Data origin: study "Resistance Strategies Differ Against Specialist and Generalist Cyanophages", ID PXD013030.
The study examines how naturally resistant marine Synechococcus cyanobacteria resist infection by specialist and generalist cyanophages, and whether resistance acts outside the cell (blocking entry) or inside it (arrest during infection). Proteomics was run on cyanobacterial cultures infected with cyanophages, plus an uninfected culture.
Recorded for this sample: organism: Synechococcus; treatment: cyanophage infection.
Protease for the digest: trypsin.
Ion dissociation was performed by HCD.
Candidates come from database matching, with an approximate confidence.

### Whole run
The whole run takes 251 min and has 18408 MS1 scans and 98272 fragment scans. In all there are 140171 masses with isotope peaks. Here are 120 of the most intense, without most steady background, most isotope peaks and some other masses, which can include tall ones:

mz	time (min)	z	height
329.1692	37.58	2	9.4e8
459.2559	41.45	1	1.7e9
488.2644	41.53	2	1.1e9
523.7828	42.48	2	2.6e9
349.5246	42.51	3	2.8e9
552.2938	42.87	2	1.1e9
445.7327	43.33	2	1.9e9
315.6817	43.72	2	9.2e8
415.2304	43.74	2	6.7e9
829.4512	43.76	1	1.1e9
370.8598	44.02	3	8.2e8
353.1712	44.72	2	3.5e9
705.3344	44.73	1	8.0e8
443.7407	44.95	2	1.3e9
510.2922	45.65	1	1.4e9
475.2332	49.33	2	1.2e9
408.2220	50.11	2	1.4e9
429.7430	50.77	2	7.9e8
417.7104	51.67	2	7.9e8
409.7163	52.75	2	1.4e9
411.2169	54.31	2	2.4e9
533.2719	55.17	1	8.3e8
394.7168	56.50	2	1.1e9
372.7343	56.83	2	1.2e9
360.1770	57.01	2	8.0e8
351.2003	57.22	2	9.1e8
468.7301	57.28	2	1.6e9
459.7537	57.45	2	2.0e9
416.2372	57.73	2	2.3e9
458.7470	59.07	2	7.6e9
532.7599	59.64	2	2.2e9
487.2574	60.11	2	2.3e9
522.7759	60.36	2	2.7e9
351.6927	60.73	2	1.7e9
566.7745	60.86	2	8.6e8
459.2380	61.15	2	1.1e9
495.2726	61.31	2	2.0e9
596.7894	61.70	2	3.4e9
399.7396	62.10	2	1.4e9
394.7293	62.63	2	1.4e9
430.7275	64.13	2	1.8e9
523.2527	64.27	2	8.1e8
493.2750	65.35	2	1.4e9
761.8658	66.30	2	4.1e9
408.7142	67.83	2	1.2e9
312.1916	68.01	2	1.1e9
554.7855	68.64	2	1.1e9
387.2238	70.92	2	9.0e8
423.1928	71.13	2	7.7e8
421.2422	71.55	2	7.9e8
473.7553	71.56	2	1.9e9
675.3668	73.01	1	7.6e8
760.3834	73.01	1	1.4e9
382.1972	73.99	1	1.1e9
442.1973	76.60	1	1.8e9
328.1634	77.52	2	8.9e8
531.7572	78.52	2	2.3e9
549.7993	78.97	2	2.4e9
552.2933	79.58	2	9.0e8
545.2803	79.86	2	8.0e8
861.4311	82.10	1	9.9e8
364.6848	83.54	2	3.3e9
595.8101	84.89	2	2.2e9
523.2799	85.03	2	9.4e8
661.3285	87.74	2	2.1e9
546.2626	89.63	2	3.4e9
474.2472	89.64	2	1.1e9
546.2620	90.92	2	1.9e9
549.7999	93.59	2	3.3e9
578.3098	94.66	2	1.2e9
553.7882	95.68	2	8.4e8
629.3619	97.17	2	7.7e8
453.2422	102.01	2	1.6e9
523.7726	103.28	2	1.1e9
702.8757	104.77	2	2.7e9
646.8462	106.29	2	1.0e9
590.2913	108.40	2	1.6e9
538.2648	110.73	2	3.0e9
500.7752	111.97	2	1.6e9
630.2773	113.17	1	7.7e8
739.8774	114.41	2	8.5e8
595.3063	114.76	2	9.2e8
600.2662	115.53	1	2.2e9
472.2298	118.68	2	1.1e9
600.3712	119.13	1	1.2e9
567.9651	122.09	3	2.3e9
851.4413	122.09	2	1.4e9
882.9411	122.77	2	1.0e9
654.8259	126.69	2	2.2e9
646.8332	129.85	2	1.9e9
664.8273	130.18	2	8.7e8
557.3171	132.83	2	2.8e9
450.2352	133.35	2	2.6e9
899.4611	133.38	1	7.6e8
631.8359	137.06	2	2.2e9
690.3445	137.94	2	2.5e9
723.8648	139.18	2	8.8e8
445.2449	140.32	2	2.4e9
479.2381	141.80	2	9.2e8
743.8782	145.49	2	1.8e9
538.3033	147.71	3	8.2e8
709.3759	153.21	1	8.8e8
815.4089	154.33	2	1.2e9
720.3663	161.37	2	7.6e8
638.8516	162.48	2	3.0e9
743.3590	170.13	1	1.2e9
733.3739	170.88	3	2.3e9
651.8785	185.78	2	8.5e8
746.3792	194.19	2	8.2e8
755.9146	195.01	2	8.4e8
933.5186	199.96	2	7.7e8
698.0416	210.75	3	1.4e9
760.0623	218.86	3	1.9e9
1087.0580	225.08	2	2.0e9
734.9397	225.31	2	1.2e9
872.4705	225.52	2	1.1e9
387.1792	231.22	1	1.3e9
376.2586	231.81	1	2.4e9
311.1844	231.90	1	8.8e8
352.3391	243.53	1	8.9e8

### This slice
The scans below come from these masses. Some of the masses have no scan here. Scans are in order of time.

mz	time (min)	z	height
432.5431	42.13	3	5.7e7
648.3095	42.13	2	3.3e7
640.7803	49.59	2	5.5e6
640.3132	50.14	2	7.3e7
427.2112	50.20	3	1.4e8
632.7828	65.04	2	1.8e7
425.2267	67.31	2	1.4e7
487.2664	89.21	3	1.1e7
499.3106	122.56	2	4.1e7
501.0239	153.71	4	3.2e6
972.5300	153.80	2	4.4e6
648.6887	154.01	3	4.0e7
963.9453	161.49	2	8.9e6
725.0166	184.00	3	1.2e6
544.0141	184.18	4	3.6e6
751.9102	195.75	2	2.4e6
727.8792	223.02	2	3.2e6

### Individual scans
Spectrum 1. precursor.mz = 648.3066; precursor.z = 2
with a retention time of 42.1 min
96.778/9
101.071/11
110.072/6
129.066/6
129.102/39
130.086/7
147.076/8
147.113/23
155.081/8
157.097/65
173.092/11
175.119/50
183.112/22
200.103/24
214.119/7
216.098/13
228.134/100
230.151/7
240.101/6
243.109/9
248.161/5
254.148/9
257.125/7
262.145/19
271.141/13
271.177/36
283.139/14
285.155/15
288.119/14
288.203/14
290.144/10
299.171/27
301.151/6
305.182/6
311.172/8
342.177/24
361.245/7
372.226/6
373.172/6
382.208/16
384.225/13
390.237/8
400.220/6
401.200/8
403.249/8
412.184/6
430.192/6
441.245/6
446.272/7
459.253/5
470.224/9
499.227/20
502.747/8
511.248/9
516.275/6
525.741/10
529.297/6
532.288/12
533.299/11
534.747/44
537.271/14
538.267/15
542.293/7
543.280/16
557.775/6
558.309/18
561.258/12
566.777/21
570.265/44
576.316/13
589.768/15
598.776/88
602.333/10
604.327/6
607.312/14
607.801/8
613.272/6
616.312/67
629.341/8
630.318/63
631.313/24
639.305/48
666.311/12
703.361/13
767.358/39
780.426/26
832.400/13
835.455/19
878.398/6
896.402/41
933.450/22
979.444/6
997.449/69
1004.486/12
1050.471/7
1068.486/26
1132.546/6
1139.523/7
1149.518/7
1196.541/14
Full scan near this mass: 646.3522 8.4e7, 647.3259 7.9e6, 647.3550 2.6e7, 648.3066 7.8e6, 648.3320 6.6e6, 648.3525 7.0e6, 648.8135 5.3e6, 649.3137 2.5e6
Candidate: VGAATETEM(ox)KDK
Probability correct: 90%
Peaks accounted for:
mz,ion
101.071,internal GA-CO
129.066,internal GA
129.102,a2
130.086,y1-NH3
147.113,y1
155.081,internal AT-H2O
157.097,b2
173.092,internal AT
200.103,internal GAA
228.134,b3
271.177,a4
299.171,b4
301.151,internal GAAT
372.226,y3-H2O
373.172,internal AATE
382.208,b5-H2O
390.237,y3
400.220,b5
499.227,y8++
502.747,y9-CH4SO++
511.248,b6-H2O
525.741,y9-H2O++
534.747,y9++
537.271,y4
538.267,y10-CH4SO++
561.258,y10-H2O++
566.777,y11-CH4SO++
570.265,y10++
589.768,y11-H2O++
598.776,y11++
616.312,prec-CH4SO++
639.305,prec-H2O++
666.311,y5
703.361,y6-CH4SO
767.358,y6
832.400,y7-CH4SO
878.398,y7-H2O
896.402,y7
933.450,y8-CH4SO
979.444,y8-H2O
997.449,y8
1004.486,y9-CH4SO
1050.471,y9-H2O
1068.486,y9
1132.546,y11-CH4SO
1139.523,y10
1149.518,b11
1196.541,y11

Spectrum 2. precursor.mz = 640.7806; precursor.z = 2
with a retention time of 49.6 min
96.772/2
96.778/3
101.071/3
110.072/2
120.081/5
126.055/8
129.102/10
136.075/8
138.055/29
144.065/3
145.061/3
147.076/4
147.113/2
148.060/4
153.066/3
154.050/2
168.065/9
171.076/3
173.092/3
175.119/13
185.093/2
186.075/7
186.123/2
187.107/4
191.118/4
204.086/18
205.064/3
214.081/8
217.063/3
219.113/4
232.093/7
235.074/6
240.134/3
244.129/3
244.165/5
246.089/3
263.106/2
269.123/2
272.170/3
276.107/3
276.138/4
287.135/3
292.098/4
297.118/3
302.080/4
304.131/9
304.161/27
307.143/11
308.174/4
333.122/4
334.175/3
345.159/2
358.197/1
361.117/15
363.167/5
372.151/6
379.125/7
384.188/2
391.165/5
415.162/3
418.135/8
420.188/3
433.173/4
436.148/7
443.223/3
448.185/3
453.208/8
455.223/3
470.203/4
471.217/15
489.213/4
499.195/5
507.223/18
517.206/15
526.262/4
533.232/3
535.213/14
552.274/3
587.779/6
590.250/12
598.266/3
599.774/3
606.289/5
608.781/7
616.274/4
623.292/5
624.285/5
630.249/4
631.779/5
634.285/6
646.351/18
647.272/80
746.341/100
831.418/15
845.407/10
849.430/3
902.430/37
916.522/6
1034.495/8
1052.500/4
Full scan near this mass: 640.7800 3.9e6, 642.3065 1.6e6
Candidate: SGSM(ox)GVVGGNDER
Probability correct: 99%
Peaks accounted for:
mz,ion
145.061,b2
175.119,y1
205.064,internal M(ox)G
214.081,b3-H2O
217.063,internal SM(ox)-H2O
232.093,b3
235.074,internal SM(ox)
287.135,y2-NH3
292.098,internal GSM(ox)
304.131,internal M(ox)GV
304.161,y2
361.117,b4-H2O
372.151,b5-CH4SO
379.125,b4
391.165,internal SM(ox)GV
418.135,b5-H2O
436.148,b5
471.217,b6-CH4SO
507.223,a6
517.206,b6-H2O
533.232,y4
535.213,b6
590.250,y5
606.289,a7
608.781,prec-CH4SO++
616.274,b7-H2O
630.249,y6-NH3
631.779,prec-H2O++
634.285,b7
647.272,y6
746.341,y7
845.407,y8
902.430,y9

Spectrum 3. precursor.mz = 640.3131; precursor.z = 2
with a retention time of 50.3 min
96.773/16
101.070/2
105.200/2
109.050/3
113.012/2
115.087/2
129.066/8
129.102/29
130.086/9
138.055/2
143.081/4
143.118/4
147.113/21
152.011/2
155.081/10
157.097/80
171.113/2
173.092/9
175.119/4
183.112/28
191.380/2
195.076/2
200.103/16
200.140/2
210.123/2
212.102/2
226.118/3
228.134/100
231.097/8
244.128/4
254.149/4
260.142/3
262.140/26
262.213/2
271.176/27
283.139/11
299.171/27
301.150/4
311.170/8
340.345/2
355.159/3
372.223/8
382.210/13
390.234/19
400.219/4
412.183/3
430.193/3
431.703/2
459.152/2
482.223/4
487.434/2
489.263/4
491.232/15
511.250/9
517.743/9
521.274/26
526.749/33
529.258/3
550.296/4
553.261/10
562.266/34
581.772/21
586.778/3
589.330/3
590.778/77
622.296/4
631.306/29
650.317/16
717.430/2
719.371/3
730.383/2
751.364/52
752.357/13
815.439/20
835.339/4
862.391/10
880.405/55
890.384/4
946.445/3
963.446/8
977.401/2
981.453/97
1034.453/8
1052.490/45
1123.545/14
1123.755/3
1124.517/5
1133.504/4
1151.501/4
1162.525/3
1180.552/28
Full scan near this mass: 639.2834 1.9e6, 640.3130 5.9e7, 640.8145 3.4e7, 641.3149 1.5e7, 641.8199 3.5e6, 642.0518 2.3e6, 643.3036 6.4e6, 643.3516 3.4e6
Relative to scan 1, this peptide measures about 15.99 Da lighter. The peaks in common include that scan's b2, b3, b4, b5, y1 and y3. Moved by the same mass: scan 1's y4 to 521.274, y5 to 650.317, y6 to 751.364, y7 to 880.405, y8 to 981.453.
Candidate: VGAATETEMKDK
Probability correct: 99%
Peaks accounted for:
mz,ion
101.070,internal GA-CO
115.087,internal AA-CO
129.066,internal GA
129.102,a2
130.086,y1-NH3
143.081,internal AA
147.113,y1
155.081,internal AT-H2O
157.097,b2
173.092,internal AT
200.103,internal GAA
200.140,a3
210.123,b3-H2O
228.134,b3
231.097,internal TE
244.128,y2-H2O
260.142,internal MK
262.140,y2
271.176,a4
299.171,b4
301.150,internal GAAT
372.223,y3-H2O
382.210,b5-H2O
390.234,y3
400.219,b5
431.703,y7-H2O++
482.223,y8-H2O++
491.232,y8++
511.250,b6-H2O
517.743,y9-H2O++
521.274,y4
526.749,y9++
529.258,b6
553.261,y10-H2O++
562.266,y10++
581.772,y11-H2O++
590.778,y11++
631.306,prec-H2O++
650.317,y5
751.364,y6
862.391,y7-H2O
880.405,y7
890.384,b9
963.446,y8-H2O
981.453,y8
1052.490,y9
1133.504,b11
1180.552,y11

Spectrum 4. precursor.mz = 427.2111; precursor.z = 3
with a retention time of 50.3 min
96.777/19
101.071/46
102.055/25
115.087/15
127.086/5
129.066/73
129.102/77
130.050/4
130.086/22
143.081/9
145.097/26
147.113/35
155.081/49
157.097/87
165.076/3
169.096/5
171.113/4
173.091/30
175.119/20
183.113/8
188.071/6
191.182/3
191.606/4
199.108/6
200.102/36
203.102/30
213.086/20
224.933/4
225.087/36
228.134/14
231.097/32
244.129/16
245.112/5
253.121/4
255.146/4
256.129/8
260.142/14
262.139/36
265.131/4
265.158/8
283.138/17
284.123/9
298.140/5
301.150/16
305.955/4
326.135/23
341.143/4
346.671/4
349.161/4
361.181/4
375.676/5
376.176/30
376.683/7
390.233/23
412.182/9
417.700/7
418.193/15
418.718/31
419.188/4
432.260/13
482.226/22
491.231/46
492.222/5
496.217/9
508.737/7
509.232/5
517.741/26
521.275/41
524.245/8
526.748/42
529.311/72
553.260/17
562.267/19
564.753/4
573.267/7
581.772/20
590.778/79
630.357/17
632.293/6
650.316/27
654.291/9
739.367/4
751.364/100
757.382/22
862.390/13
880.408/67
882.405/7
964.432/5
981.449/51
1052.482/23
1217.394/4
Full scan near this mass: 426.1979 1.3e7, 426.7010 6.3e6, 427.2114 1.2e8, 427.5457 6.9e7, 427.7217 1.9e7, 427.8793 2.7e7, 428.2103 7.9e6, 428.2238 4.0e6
The same neutral mass as scan 3, in a different charge state and at about the same time. Shared peaks include that scan's y6, y7, y8, y8++, y9, y9++, y10++ and y11++.
Candidate: VGAATETEMKDK
Probability correct: 99%
Peaks accounted for:
mz,ion
101.071,internal GA-CO
102.055,imm(E)
115.087,internal AA-CO
129.066,internal GA
129.102,a2
130.086,y1-NH3
143.081,internal AA
145.097,internal AT-CO
147.113,y1
155.081,internal AT-H2O
157.097,b2
173.091,internal AT
200.102,internal GAA
203.102,internal TE-CO
213.086,internal TE-H2O
228.134,b3
231.097,internal TE
244.129,y2-H2O
245.112,y2-NH3
260.142,internal MK
262.139,y2
301.150,internal GAAT
390.233,y3
482.226,y8-H2O++
491.231,y8++
517.741,y9-H2O++
521.275,y4
526.748,y9++
553.260,y10-H2O++
562.267,y10++
581.772,y11-H2O++
590.778,y11++
650.316,y5
751.364,y6
862.390,y7-H2O
880.408,y7
964.432,y8-NH3
981.449,y8
1052.482,y9

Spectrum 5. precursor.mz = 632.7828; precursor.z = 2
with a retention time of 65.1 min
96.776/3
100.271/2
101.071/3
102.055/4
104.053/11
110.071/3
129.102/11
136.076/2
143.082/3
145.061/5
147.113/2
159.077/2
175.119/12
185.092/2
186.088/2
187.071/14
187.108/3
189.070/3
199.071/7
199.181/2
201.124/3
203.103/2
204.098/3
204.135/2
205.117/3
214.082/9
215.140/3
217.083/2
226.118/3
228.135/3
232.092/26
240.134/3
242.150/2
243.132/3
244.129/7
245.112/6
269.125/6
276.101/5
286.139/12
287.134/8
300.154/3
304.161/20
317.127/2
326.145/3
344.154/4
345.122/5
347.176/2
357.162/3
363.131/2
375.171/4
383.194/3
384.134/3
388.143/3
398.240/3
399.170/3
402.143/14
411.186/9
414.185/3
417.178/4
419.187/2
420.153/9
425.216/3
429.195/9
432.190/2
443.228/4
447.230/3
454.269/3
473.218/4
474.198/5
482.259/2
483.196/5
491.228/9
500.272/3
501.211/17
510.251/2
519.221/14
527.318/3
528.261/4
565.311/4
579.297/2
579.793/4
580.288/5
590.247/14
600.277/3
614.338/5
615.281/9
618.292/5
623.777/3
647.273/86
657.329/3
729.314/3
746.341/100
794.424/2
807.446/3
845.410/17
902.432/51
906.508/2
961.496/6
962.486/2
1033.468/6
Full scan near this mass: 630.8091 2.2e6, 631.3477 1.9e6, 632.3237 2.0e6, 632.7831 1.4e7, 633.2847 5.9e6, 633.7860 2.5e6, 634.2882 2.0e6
Compared with scan 2, this peptide measures about 16.00 Da lighter. Recurring here: that scan's b3, y1, y2, y5, y6, y7, y8 and y9. Moved by the same mass: scan 2's b4 to 363.131, b5 to 420.153, b6 to 519.221, b7 to 618.292.
Candidate: SGSMGVVGGNDER
Probability correct: 99%
Peaks accounted for:
mz,ion
102.055,imm(E)
104.053,imm(M)
145.061,b2
175.119,y1
189.070,internal MG
204.098,a3
214.082,b3-H2O
232.092,b3
276.101,internal GSM
287.134,y2-NH3
304.161,y2
345.122,b4-H2O
363.131,b4
375.171,internal SMGV
402.143,b5-H2O
419.187,y3
420.153,b5
491.228,a6
501.211,b6-H2O
519.221,b6
590.247,y5
600.277,b7-H2O
618.292,b7
623.777,prec-H2O++
647.273,y6
729.314,y7-NH3
746.341,y7
845.410,y8
902.432,y9
1033.468,y10

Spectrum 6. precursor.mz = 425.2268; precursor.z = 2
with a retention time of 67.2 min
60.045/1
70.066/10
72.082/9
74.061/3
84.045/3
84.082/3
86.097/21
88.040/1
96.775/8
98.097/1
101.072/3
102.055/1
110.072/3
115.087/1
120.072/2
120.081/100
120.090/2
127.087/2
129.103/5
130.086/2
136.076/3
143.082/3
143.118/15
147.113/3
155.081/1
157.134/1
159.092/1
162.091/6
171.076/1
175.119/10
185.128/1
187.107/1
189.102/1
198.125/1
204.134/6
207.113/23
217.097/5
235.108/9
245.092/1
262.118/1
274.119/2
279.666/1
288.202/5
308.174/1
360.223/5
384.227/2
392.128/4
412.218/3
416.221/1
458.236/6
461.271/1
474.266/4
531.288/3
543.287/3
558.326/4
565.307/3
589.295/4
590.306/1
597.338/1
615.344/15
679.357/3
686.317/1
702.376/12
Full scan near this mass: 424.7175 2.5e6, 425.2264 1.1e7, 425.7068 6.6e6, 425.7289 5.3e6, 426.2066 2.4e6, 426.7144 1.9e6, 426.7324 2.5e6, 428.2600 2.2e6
Candidate: FSGPTGVGK
Probability correct: 99%
Peaks accounted for:
mz,ion
60.045,imm(S)
70.066,imm(P)
72.082,imm(V)
74.061,imm(T)
84.082,imm(K-NH3)
120.081,imm(F)
127.087,internal GP-CO
129.103,y1-H2O
130.086,y1-NH3
147.113,y1
155.081,internal GP
187.107,y2-NH3
204.134,y2
207.113,a2
217.097,b2-H2O
235.108,b2
274.119,b3-H2O
279.666,y6++
308.174,y7++
360.223,y4
412.218,internal PTGVG
416.221,prec-H2O++
461.271,y5
558.326,y6
597.338,y7-H2O
615.344,y7
702.376,y8

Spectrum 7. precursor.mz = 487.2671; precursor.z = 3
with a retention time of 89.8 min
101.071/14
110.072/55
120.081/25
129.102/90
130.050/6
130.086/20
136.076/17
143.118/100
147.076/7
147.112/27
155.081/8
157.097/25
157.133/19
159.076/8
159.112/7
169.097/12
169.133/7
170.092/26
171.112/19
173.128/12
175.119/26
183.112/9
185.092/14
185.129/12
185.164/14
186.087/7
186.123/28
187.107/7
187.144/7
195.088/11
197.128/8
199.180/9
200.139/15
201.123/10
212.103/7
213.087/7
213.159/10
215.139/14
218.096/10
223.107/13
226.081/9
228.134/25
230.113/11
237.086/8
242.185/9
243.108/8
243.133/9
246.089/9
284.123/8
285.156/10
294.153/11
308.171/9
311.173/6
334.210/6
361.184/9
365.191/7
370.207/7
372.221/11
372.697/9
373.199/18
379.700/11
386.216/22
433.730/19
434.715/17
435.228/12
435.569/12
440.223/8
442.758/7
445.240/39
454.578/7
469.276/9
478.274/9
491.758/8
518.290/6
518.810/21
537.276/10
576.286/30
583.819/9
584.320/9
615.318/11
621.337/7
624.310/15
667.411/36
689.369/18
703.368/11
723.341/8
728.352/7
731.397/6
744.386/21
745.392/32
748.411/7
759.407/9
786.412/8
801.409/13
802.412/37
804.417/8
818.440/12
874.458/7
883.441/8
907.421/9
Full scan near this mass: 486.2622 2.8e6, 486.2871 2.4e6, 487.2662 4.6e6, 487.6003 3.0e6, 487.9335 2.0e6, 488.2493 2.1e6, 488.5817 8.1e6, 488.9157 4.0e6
Candidate: VGHAIVGHLMPGGSK
Probability correct: 99%
Peaks accounted for:
mz,ion
110.072,imm(H)
129.102,a2
130.086,y1-NH3
147.112,y1
157.097,b2
212.103,internal PGG
294.153,b3
308.171,internal GHL
365.191,b4
386.216,b8++
442.758,b9++
445.240,y5
478.274,b5
491.758,y10++
576.286,y6
583.819,y12++
584.320,y12++ isotope
689.369,y7
883.441,y9

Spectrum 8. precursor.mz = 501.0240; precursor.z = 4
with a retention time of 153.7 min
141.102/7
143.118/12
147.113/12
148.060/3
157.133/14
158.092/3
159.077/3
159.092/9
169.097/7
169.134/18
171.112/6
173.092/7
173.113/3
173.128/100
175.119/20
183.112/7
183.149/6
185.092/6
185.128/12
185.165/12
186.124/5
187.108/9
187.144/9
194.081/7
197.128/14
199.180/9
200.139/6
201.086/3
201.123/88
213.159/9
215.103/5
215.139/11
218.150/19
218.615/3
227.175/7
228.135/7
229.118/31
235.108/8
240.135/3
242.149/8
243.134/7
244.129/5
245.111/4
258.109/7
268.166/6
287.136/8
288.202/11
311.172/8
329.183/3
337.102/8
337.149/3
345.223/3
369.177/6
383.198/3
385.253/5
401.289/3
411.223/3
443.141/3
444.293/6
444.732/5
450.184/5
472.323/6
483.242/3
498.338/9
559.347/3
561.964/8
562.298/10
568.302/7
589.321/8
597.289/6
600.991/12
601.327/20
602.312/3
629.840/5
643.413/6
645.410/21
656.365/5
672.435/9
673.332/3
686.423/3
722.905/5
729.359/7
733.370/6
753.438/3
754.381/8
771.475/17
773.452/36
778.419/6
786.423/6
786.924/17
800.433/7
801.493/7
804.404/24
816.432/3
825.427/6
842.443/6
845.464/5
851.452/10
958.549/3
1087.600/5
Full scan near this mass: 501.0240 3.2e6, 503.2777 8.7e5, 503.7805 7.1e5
Candidate: SLVEEDKLELAK(cam)ELEAK
Probability correct: 70%
Peaks accounted for:
mz,ion
147.113,y1
173.128,a2
183.112,b2-H2O
200.139,y2-H2O
201.123,b2
218.150,y2
329.183,y3-H2O
411.223,b4-H2O
589.321,y5
600.991,y15+++
601.327,y15+++ isotope
778.419,y13-NH3++
786.924,y13++
842.443,y14-H2O++
845.464,y7
851.452,y14++
958.549,y8
1087.600,y9

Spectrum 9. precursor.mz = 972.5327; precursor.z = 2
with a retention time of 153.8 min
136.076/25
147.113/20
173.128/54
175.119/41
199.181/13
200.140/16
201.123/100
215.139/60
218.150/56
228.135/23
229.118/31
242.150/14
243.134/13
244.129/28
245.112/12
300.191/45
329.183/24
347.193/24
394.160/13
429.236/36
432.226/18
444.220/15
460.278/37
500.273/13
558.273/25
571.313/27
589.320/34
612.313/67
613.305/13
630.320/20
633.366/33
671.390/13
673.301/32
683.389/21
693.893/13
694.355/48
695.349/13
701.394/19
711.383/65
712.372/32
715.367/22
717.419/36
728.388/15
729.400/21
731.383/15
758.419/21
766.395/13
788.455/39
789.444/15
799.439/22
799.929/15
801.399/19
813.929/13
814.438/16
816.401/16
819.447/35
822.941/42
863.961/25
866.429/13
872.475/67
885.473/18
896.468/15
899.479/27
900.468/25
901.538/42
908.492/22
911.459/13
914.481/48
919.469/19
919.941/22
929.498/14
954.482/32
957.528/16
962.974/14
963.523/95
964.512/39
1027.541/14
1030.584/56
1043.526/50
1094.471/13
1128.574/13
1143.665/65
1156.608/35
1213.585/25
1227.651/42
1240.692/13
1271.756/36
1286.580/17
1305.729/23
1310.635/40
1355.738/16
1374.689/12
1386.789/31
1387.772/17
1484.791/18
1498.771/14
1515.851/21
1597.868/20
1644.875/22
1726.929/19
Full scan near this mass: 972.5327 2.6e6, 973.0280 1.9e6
Candidate: SLVEEDKLELAKELEAK
Probability correct: 99%
Peaks accounted for:
mz,ion
147.113,y1
173.128,a2
200.140,y2-H2O
201.123,b2
215.139,internal LE-CO
218.150,y2
229.118,internal VE
243.134,internal LE
244.129,internal DK
300.191,b3
329.183,y3-H2O
347.193,y3
429.236,b4
460.278,y4
500.273,internal KELE
558.273,b5
571.313,y5-H2O
589.320,y5
673.301,b6
693.893,y12++
717.419,y6
758.419,y13++
788.455,y7
799.439,b14++
801.399,b7
813.929,y14-H2O++
814.438,y14-NH3++
822.941,y14++
863.961,b15++
872.475,y15++
896.468,b8-H2O
899.479,b16++
901.538,y8
914.481,b8
963.523,prec-H2O++
1030.584,y9
1043.526,b9
1143.665,y10
1156.608,b10
1227.651,b11
1271.756,y11
1355.738,b12
1386.789,y12
1484.791,b13
1597.868,b14
1644.875,y14
1726.929,b15

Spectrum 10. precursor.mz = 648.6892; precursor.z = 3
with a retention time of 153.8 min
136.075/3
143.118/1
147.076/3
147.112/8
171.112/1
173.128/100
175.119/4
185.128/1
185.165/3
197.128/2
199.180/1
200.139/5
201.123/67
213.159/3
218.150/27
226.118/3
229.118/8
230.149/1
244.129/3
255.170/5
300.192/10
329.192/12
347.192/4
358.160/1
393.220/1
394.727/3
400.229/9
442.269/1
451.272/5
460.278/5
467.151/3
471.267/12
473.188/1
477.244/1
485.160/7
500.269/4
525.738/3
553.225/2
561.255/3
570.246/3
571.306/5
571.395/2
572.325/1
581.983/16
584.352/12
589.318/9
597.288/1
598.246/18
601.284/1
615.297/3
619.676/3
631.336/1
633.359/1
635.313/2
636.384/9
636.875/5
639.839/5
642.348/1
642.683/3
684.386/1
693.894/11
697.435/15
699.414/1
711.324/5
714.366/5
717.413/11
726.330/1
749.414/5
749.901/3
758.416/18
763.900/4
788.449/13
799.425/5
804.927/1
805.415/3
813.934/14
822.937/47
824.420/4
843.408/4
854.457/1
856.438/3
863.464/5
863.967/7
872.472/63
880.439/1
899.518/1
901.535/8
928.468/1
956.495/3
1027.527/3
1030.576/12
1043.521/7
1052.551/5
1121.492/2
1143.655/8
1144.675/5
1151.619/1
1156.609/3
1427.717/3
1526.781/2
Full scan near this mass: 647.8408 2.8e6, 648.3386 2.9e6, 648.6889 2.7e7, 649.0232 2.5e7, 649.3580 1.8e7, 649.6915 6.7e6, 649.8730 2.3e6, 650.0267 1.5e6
The same neutral mass as scan 9, at another charge and at about the same time. Shared peaks include scan 9's y7, y8, y9, y10, y12++, y13++, y14++ and y15++.
Candidate: SLVEEDKLELAKELEAK
Probability correct: 99%
Peaks accounted for:
mz,ion
147.112,y1
173.128,a2
185.128,internal LA
185.165,internal LV-CO
200.139,y2-H2O
201.123,b2
213.159,internal LV
218.150,y2
229.118,internal VE
244.129,internal DK
300.192,b3
347.192,y3
358.160,internal VEE
394.727,y7++
442.269,y4-H2O
451.272,y8++
460.278,y4
473.188,internal VEED
500.269,internal KELE
571.306,y5-H2O
581.983,y15+++
589.318,y5
619.676,y16+++
636.384,y11++
642.683,prec-H2O+++
693.894,y12++
717.413,y6
749.414,y13-H2O++
749.901,y13-NH3++
758.416,y13++
788.449,y7
813.934,y14-H2O++
822.937,y14++
863.464,y15-H2O++
863.967,y15-H2O++ isotope
872.472,y15++
901.535,y8
1030.576,y9
1043.521,b9
1143.655,y10
1156.609,b10

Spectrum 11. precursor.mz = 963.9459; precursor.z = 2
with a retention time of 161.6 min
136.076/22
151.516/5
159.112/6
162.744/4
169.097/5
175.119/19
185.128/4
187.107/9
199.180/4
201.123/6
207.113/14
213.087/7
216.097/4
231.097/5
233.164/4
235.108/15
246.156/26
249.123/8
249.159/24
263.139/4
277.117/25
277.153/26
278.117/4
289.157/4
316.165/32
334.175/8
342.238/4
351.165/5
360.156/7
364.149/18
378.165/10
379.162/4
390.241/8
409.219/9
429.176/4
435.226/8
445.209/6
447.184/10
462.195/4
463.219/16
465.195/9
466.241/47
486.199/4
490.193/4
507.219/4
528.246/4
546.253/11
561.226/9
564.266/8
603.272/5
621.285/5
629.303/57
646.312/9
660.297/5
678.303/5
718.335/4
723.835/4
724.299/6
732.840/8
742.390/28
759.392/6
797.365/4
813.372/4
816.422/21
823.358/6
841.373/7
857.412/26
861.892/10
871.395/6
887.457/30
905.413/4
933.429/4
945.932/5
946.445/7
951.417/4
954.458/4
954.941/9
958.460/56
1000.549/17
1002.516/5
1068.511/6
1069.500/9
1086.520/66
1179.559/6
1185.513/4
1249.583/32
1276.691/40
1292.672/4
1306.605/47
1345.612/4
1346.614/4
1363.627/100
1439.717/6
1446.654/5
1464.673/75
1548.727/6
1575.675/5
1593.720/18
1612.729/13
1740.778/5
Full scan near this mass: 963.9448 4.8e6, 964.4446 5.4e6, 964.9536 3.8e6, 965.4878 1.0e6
Candidate: no confident match

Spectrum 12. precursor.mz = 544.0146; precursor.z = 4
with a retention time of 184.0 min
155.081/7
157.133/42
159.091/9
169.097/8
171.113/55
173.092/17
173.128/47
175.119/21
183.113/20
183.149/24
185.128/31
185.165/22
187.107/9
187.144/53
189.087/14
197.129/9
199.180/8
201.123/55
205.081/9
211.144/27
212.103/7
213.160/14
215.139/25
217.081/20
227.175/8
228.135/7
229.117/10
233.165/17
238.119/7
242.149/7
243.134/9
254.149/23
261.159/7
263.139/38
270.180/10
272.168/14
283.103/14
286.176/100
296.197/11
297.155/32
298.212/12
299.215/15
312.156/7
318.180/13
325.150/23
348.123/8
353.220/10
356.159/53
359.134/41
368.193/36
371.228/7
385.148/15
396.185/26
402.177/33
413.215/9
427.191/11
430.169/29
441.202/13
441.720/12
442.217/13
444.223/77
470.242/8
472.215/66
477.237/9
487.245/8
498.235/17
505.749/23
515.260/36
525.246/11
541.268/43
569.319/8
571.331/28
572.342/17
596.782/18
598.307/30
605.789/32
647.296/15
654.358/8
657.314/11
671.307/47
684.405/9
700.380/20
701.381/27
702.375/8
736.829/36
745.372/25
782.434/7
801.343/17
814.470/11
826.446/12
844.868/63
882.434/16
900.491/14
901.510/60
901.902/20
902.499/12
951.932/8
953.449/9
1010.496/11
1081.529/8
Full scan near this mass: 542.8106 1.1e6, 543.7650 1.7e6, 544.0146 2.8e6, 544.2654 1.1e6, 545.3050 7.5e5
Candidate: AVVTLSEMMEAGAHFGHQTR with an M+1 precursor
Probability correct: 90%
Peaks accounted for:
mz,ion
171.113,b2
175.119,y1
270.180,b3
348.123,internal SEM
353.220,b4-H2O
371.228,b4
441.720,y7++
477.237,y8++
505.749,y9++
541.268,y10++
596.782,y11-H2O++
598.307,y5
605.789,y11++
671.307,y12++
700.380,b7
701.381,b7 isotope
736.829,y13++
745.372,y6
801.343,y14++
844.868,y15++
882.434,y7
951.932,y17++
1010.496,y9
1081.529,y10

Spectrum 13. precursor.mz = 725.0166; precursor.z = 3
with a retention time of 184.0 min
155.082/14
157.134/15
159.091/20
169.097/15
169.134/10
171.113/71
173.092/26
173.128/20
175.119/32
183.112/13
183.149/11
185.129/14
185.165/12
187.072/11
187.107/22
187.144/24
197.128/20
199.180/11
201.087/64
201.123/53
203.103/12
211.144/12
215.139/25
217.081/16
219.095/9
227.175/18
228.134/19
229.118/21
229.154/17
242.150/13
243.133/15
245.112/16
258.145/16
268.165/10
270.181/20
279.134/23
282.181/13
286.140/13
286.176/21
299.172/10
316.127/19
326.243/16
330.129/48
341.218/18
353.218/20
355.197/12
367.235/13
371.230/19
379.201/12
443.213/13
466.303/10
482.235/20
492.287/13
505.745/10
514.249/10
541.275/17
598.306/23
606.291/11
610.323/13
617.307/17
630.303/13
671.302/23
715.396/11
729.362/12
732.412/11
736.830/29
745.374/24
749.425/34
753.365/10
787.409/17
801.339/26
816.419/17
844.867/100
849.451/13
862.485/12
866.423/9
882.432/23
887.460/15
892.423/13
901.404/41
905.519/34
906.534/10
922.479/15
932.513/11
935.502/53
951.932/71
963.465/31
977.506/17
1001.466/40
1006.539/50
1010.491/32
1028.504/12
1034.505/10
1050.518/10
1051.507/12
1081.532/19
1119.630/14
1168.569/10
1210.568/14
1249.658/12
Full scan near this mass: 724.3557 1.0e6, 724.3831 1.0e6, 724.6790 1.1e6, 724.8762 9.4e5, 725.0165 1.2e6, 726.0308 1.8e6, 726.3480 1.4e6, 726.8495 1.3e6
Candidate: AVVTLSEMMEAGAHFGHQTR with an M+1 precursor
Probability correct: 85%
Peaks accounted for:
mz,ion
171.113,b2
175.119,y1
270.181,b3
353.218,b4-H2O
371.230,b4
466.303,b5-H2O
505.745,y9++
598.306,y5
736.830,y13++
745.374,y6
844.867,y15++
882.432,y7
901.404,y16++
951.932,y17++
1001.466,y18++
1010.491,y9
1081.532,y10
1210.568,y11

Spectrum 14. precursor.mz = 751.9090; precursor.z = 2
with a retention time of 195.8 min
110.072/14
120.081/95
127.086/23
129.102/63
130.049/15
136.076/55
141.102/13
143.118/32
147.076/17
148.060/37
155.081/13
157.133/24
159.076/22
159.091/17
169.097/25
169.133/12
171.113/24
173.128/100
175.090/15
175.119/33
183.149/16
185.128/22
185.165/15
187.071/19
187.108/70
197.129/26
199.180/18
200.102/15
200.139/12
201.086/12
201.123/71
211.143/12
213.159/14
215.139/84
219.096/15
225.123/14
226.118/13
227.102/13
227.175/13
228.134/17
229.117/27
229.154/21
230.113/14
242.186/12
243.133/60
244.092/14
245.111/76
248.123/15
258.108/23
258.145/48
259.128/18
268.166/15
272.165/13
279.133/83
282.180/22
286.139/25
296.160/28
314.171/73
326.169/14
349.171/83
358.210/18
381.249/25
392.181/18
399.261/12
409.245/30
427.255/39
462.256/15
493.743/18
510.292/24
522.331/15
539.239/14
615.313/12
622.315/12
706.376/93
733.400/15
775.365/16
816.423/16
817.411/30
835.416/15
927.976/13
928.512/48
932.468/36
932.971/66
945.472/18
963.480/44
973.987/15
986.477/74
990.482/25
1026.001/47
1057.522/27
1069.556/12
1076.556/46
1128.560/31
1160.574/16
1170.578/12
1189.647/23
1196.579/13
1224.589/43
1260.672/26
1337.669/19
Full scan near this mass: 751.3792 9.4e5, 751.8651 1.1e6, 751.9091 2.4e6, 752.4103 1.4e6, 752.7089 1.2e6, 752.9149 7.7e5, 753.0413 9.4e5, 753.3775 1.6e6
Candidate: ELALLEQPFIKDS
Probability correct: 99%
Peaks accounted for:
mz,ion
120.081,imm(F)
215.139,a2
225.123,b2-H2O
243.133,b2
296.160,b3-H2O
314.171,b3
349.171,y3
358.210,internal PFI
399.261,a4
409.245,b4-H2O
427.255,b4
462.256,y4
522.331,b5-H2O
706.376,y6
816.423,y7-H2O
817.411,y7-NH3
945.472,y8-H2O
963.480,y8
1076.556,y9
1189.647,y10
1260.672,y11

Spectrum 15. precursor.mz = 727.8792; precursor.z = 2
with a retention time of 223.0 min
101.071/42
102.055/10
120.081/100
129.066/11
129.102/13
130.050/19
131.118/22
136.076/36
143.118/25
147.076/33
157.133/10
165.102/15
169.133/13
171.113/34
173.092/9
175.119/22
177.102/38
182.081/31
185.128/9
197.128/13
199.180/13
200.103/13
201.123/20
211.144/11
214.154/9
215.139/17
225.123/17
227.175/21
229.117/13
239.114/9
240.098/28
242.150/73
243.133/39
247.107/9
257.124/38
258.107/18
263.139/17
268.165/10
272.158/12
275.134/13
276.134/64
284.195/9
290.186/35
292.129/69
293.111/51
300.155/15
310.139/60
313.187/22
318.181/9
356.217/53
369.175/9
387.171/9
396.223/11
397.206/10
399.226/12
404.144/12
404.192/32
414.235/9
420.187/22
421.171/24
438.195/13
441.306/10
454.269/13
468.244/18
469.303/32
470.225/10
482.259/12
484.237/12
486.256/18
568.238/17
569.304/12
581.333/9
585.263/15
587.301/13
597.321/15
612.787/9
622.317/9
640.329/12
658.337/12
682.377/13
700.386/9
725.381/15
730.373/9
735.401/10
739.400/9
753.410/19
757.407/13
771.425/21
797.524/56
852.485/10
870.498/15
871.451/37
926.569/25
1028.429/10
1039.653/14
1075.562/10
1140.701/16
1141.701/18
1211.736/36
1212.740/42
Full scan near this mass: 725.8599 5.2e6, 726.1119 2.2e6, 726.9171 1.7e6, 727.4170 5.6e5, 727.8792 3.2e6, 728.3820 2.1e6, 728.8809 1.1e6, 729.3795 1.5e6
Candidate: VAIDSITAVFQQY
Probability correct: 99%
Peaks accounted for:
mz,ion
101.071,imm(Q)
120.081,imm(F)
136.076,imm(Y)
143.118,a2
171.113,b2
182.081,y1
272.158,internal TAV
284.195,b3
292.129,y2-H2O
293.111,y2-NH3
300.155,internal AID
310.139,y2
318.181,internal AVF
399.226,b4
404.192,internal FQQ
420.187,y3-H2O
421.171,y3-NH3
438.195,y3
468.244,b5-H2O
486.256,b5
568.238,y4-NH3
581.333,b6-H2O
585.263,y4
682.377,b7-H2O
700.386,b7
753.410,b8-H2O
771.425,b8
852.485,b9-H2O
870.498,b9

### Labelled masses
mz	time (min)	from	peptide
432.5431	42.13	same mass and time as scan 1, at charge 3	VGAATETEM(ox)KDK
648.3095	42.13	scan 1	VGAATETEM(ox)KDK
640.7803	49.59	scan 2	SGSM(ox)GVVGGNDER
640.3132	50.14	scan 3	VGAATETEMKDK
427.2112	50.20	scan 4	VGAATETEMKDK
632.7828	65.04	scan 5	SGSMGVVGGNDER
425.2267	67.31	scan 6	FSGPTGVGK
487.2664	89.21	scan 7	VGHAIVGHLMPGGSK
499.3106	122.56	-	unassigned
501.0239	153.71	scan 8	SLVEEDKLELAK(cam)ELEAK (uncertain)
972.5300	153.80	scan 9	SLVEEDKLELAKELEAK
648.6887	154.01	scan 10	SLVEEDKLELAKELEAK
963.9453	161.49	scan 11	unassigned
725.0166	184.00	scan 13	AVVTLSEMMEAGAHFGHQTR with an M+1 precursor
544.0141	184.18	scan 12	AVVTLSEMMEAGAHFGHQTR with an M+1 precursor
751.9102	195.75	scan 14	ELALLEQPFIKDS
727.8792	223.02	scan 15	VAIDSITAVFQQY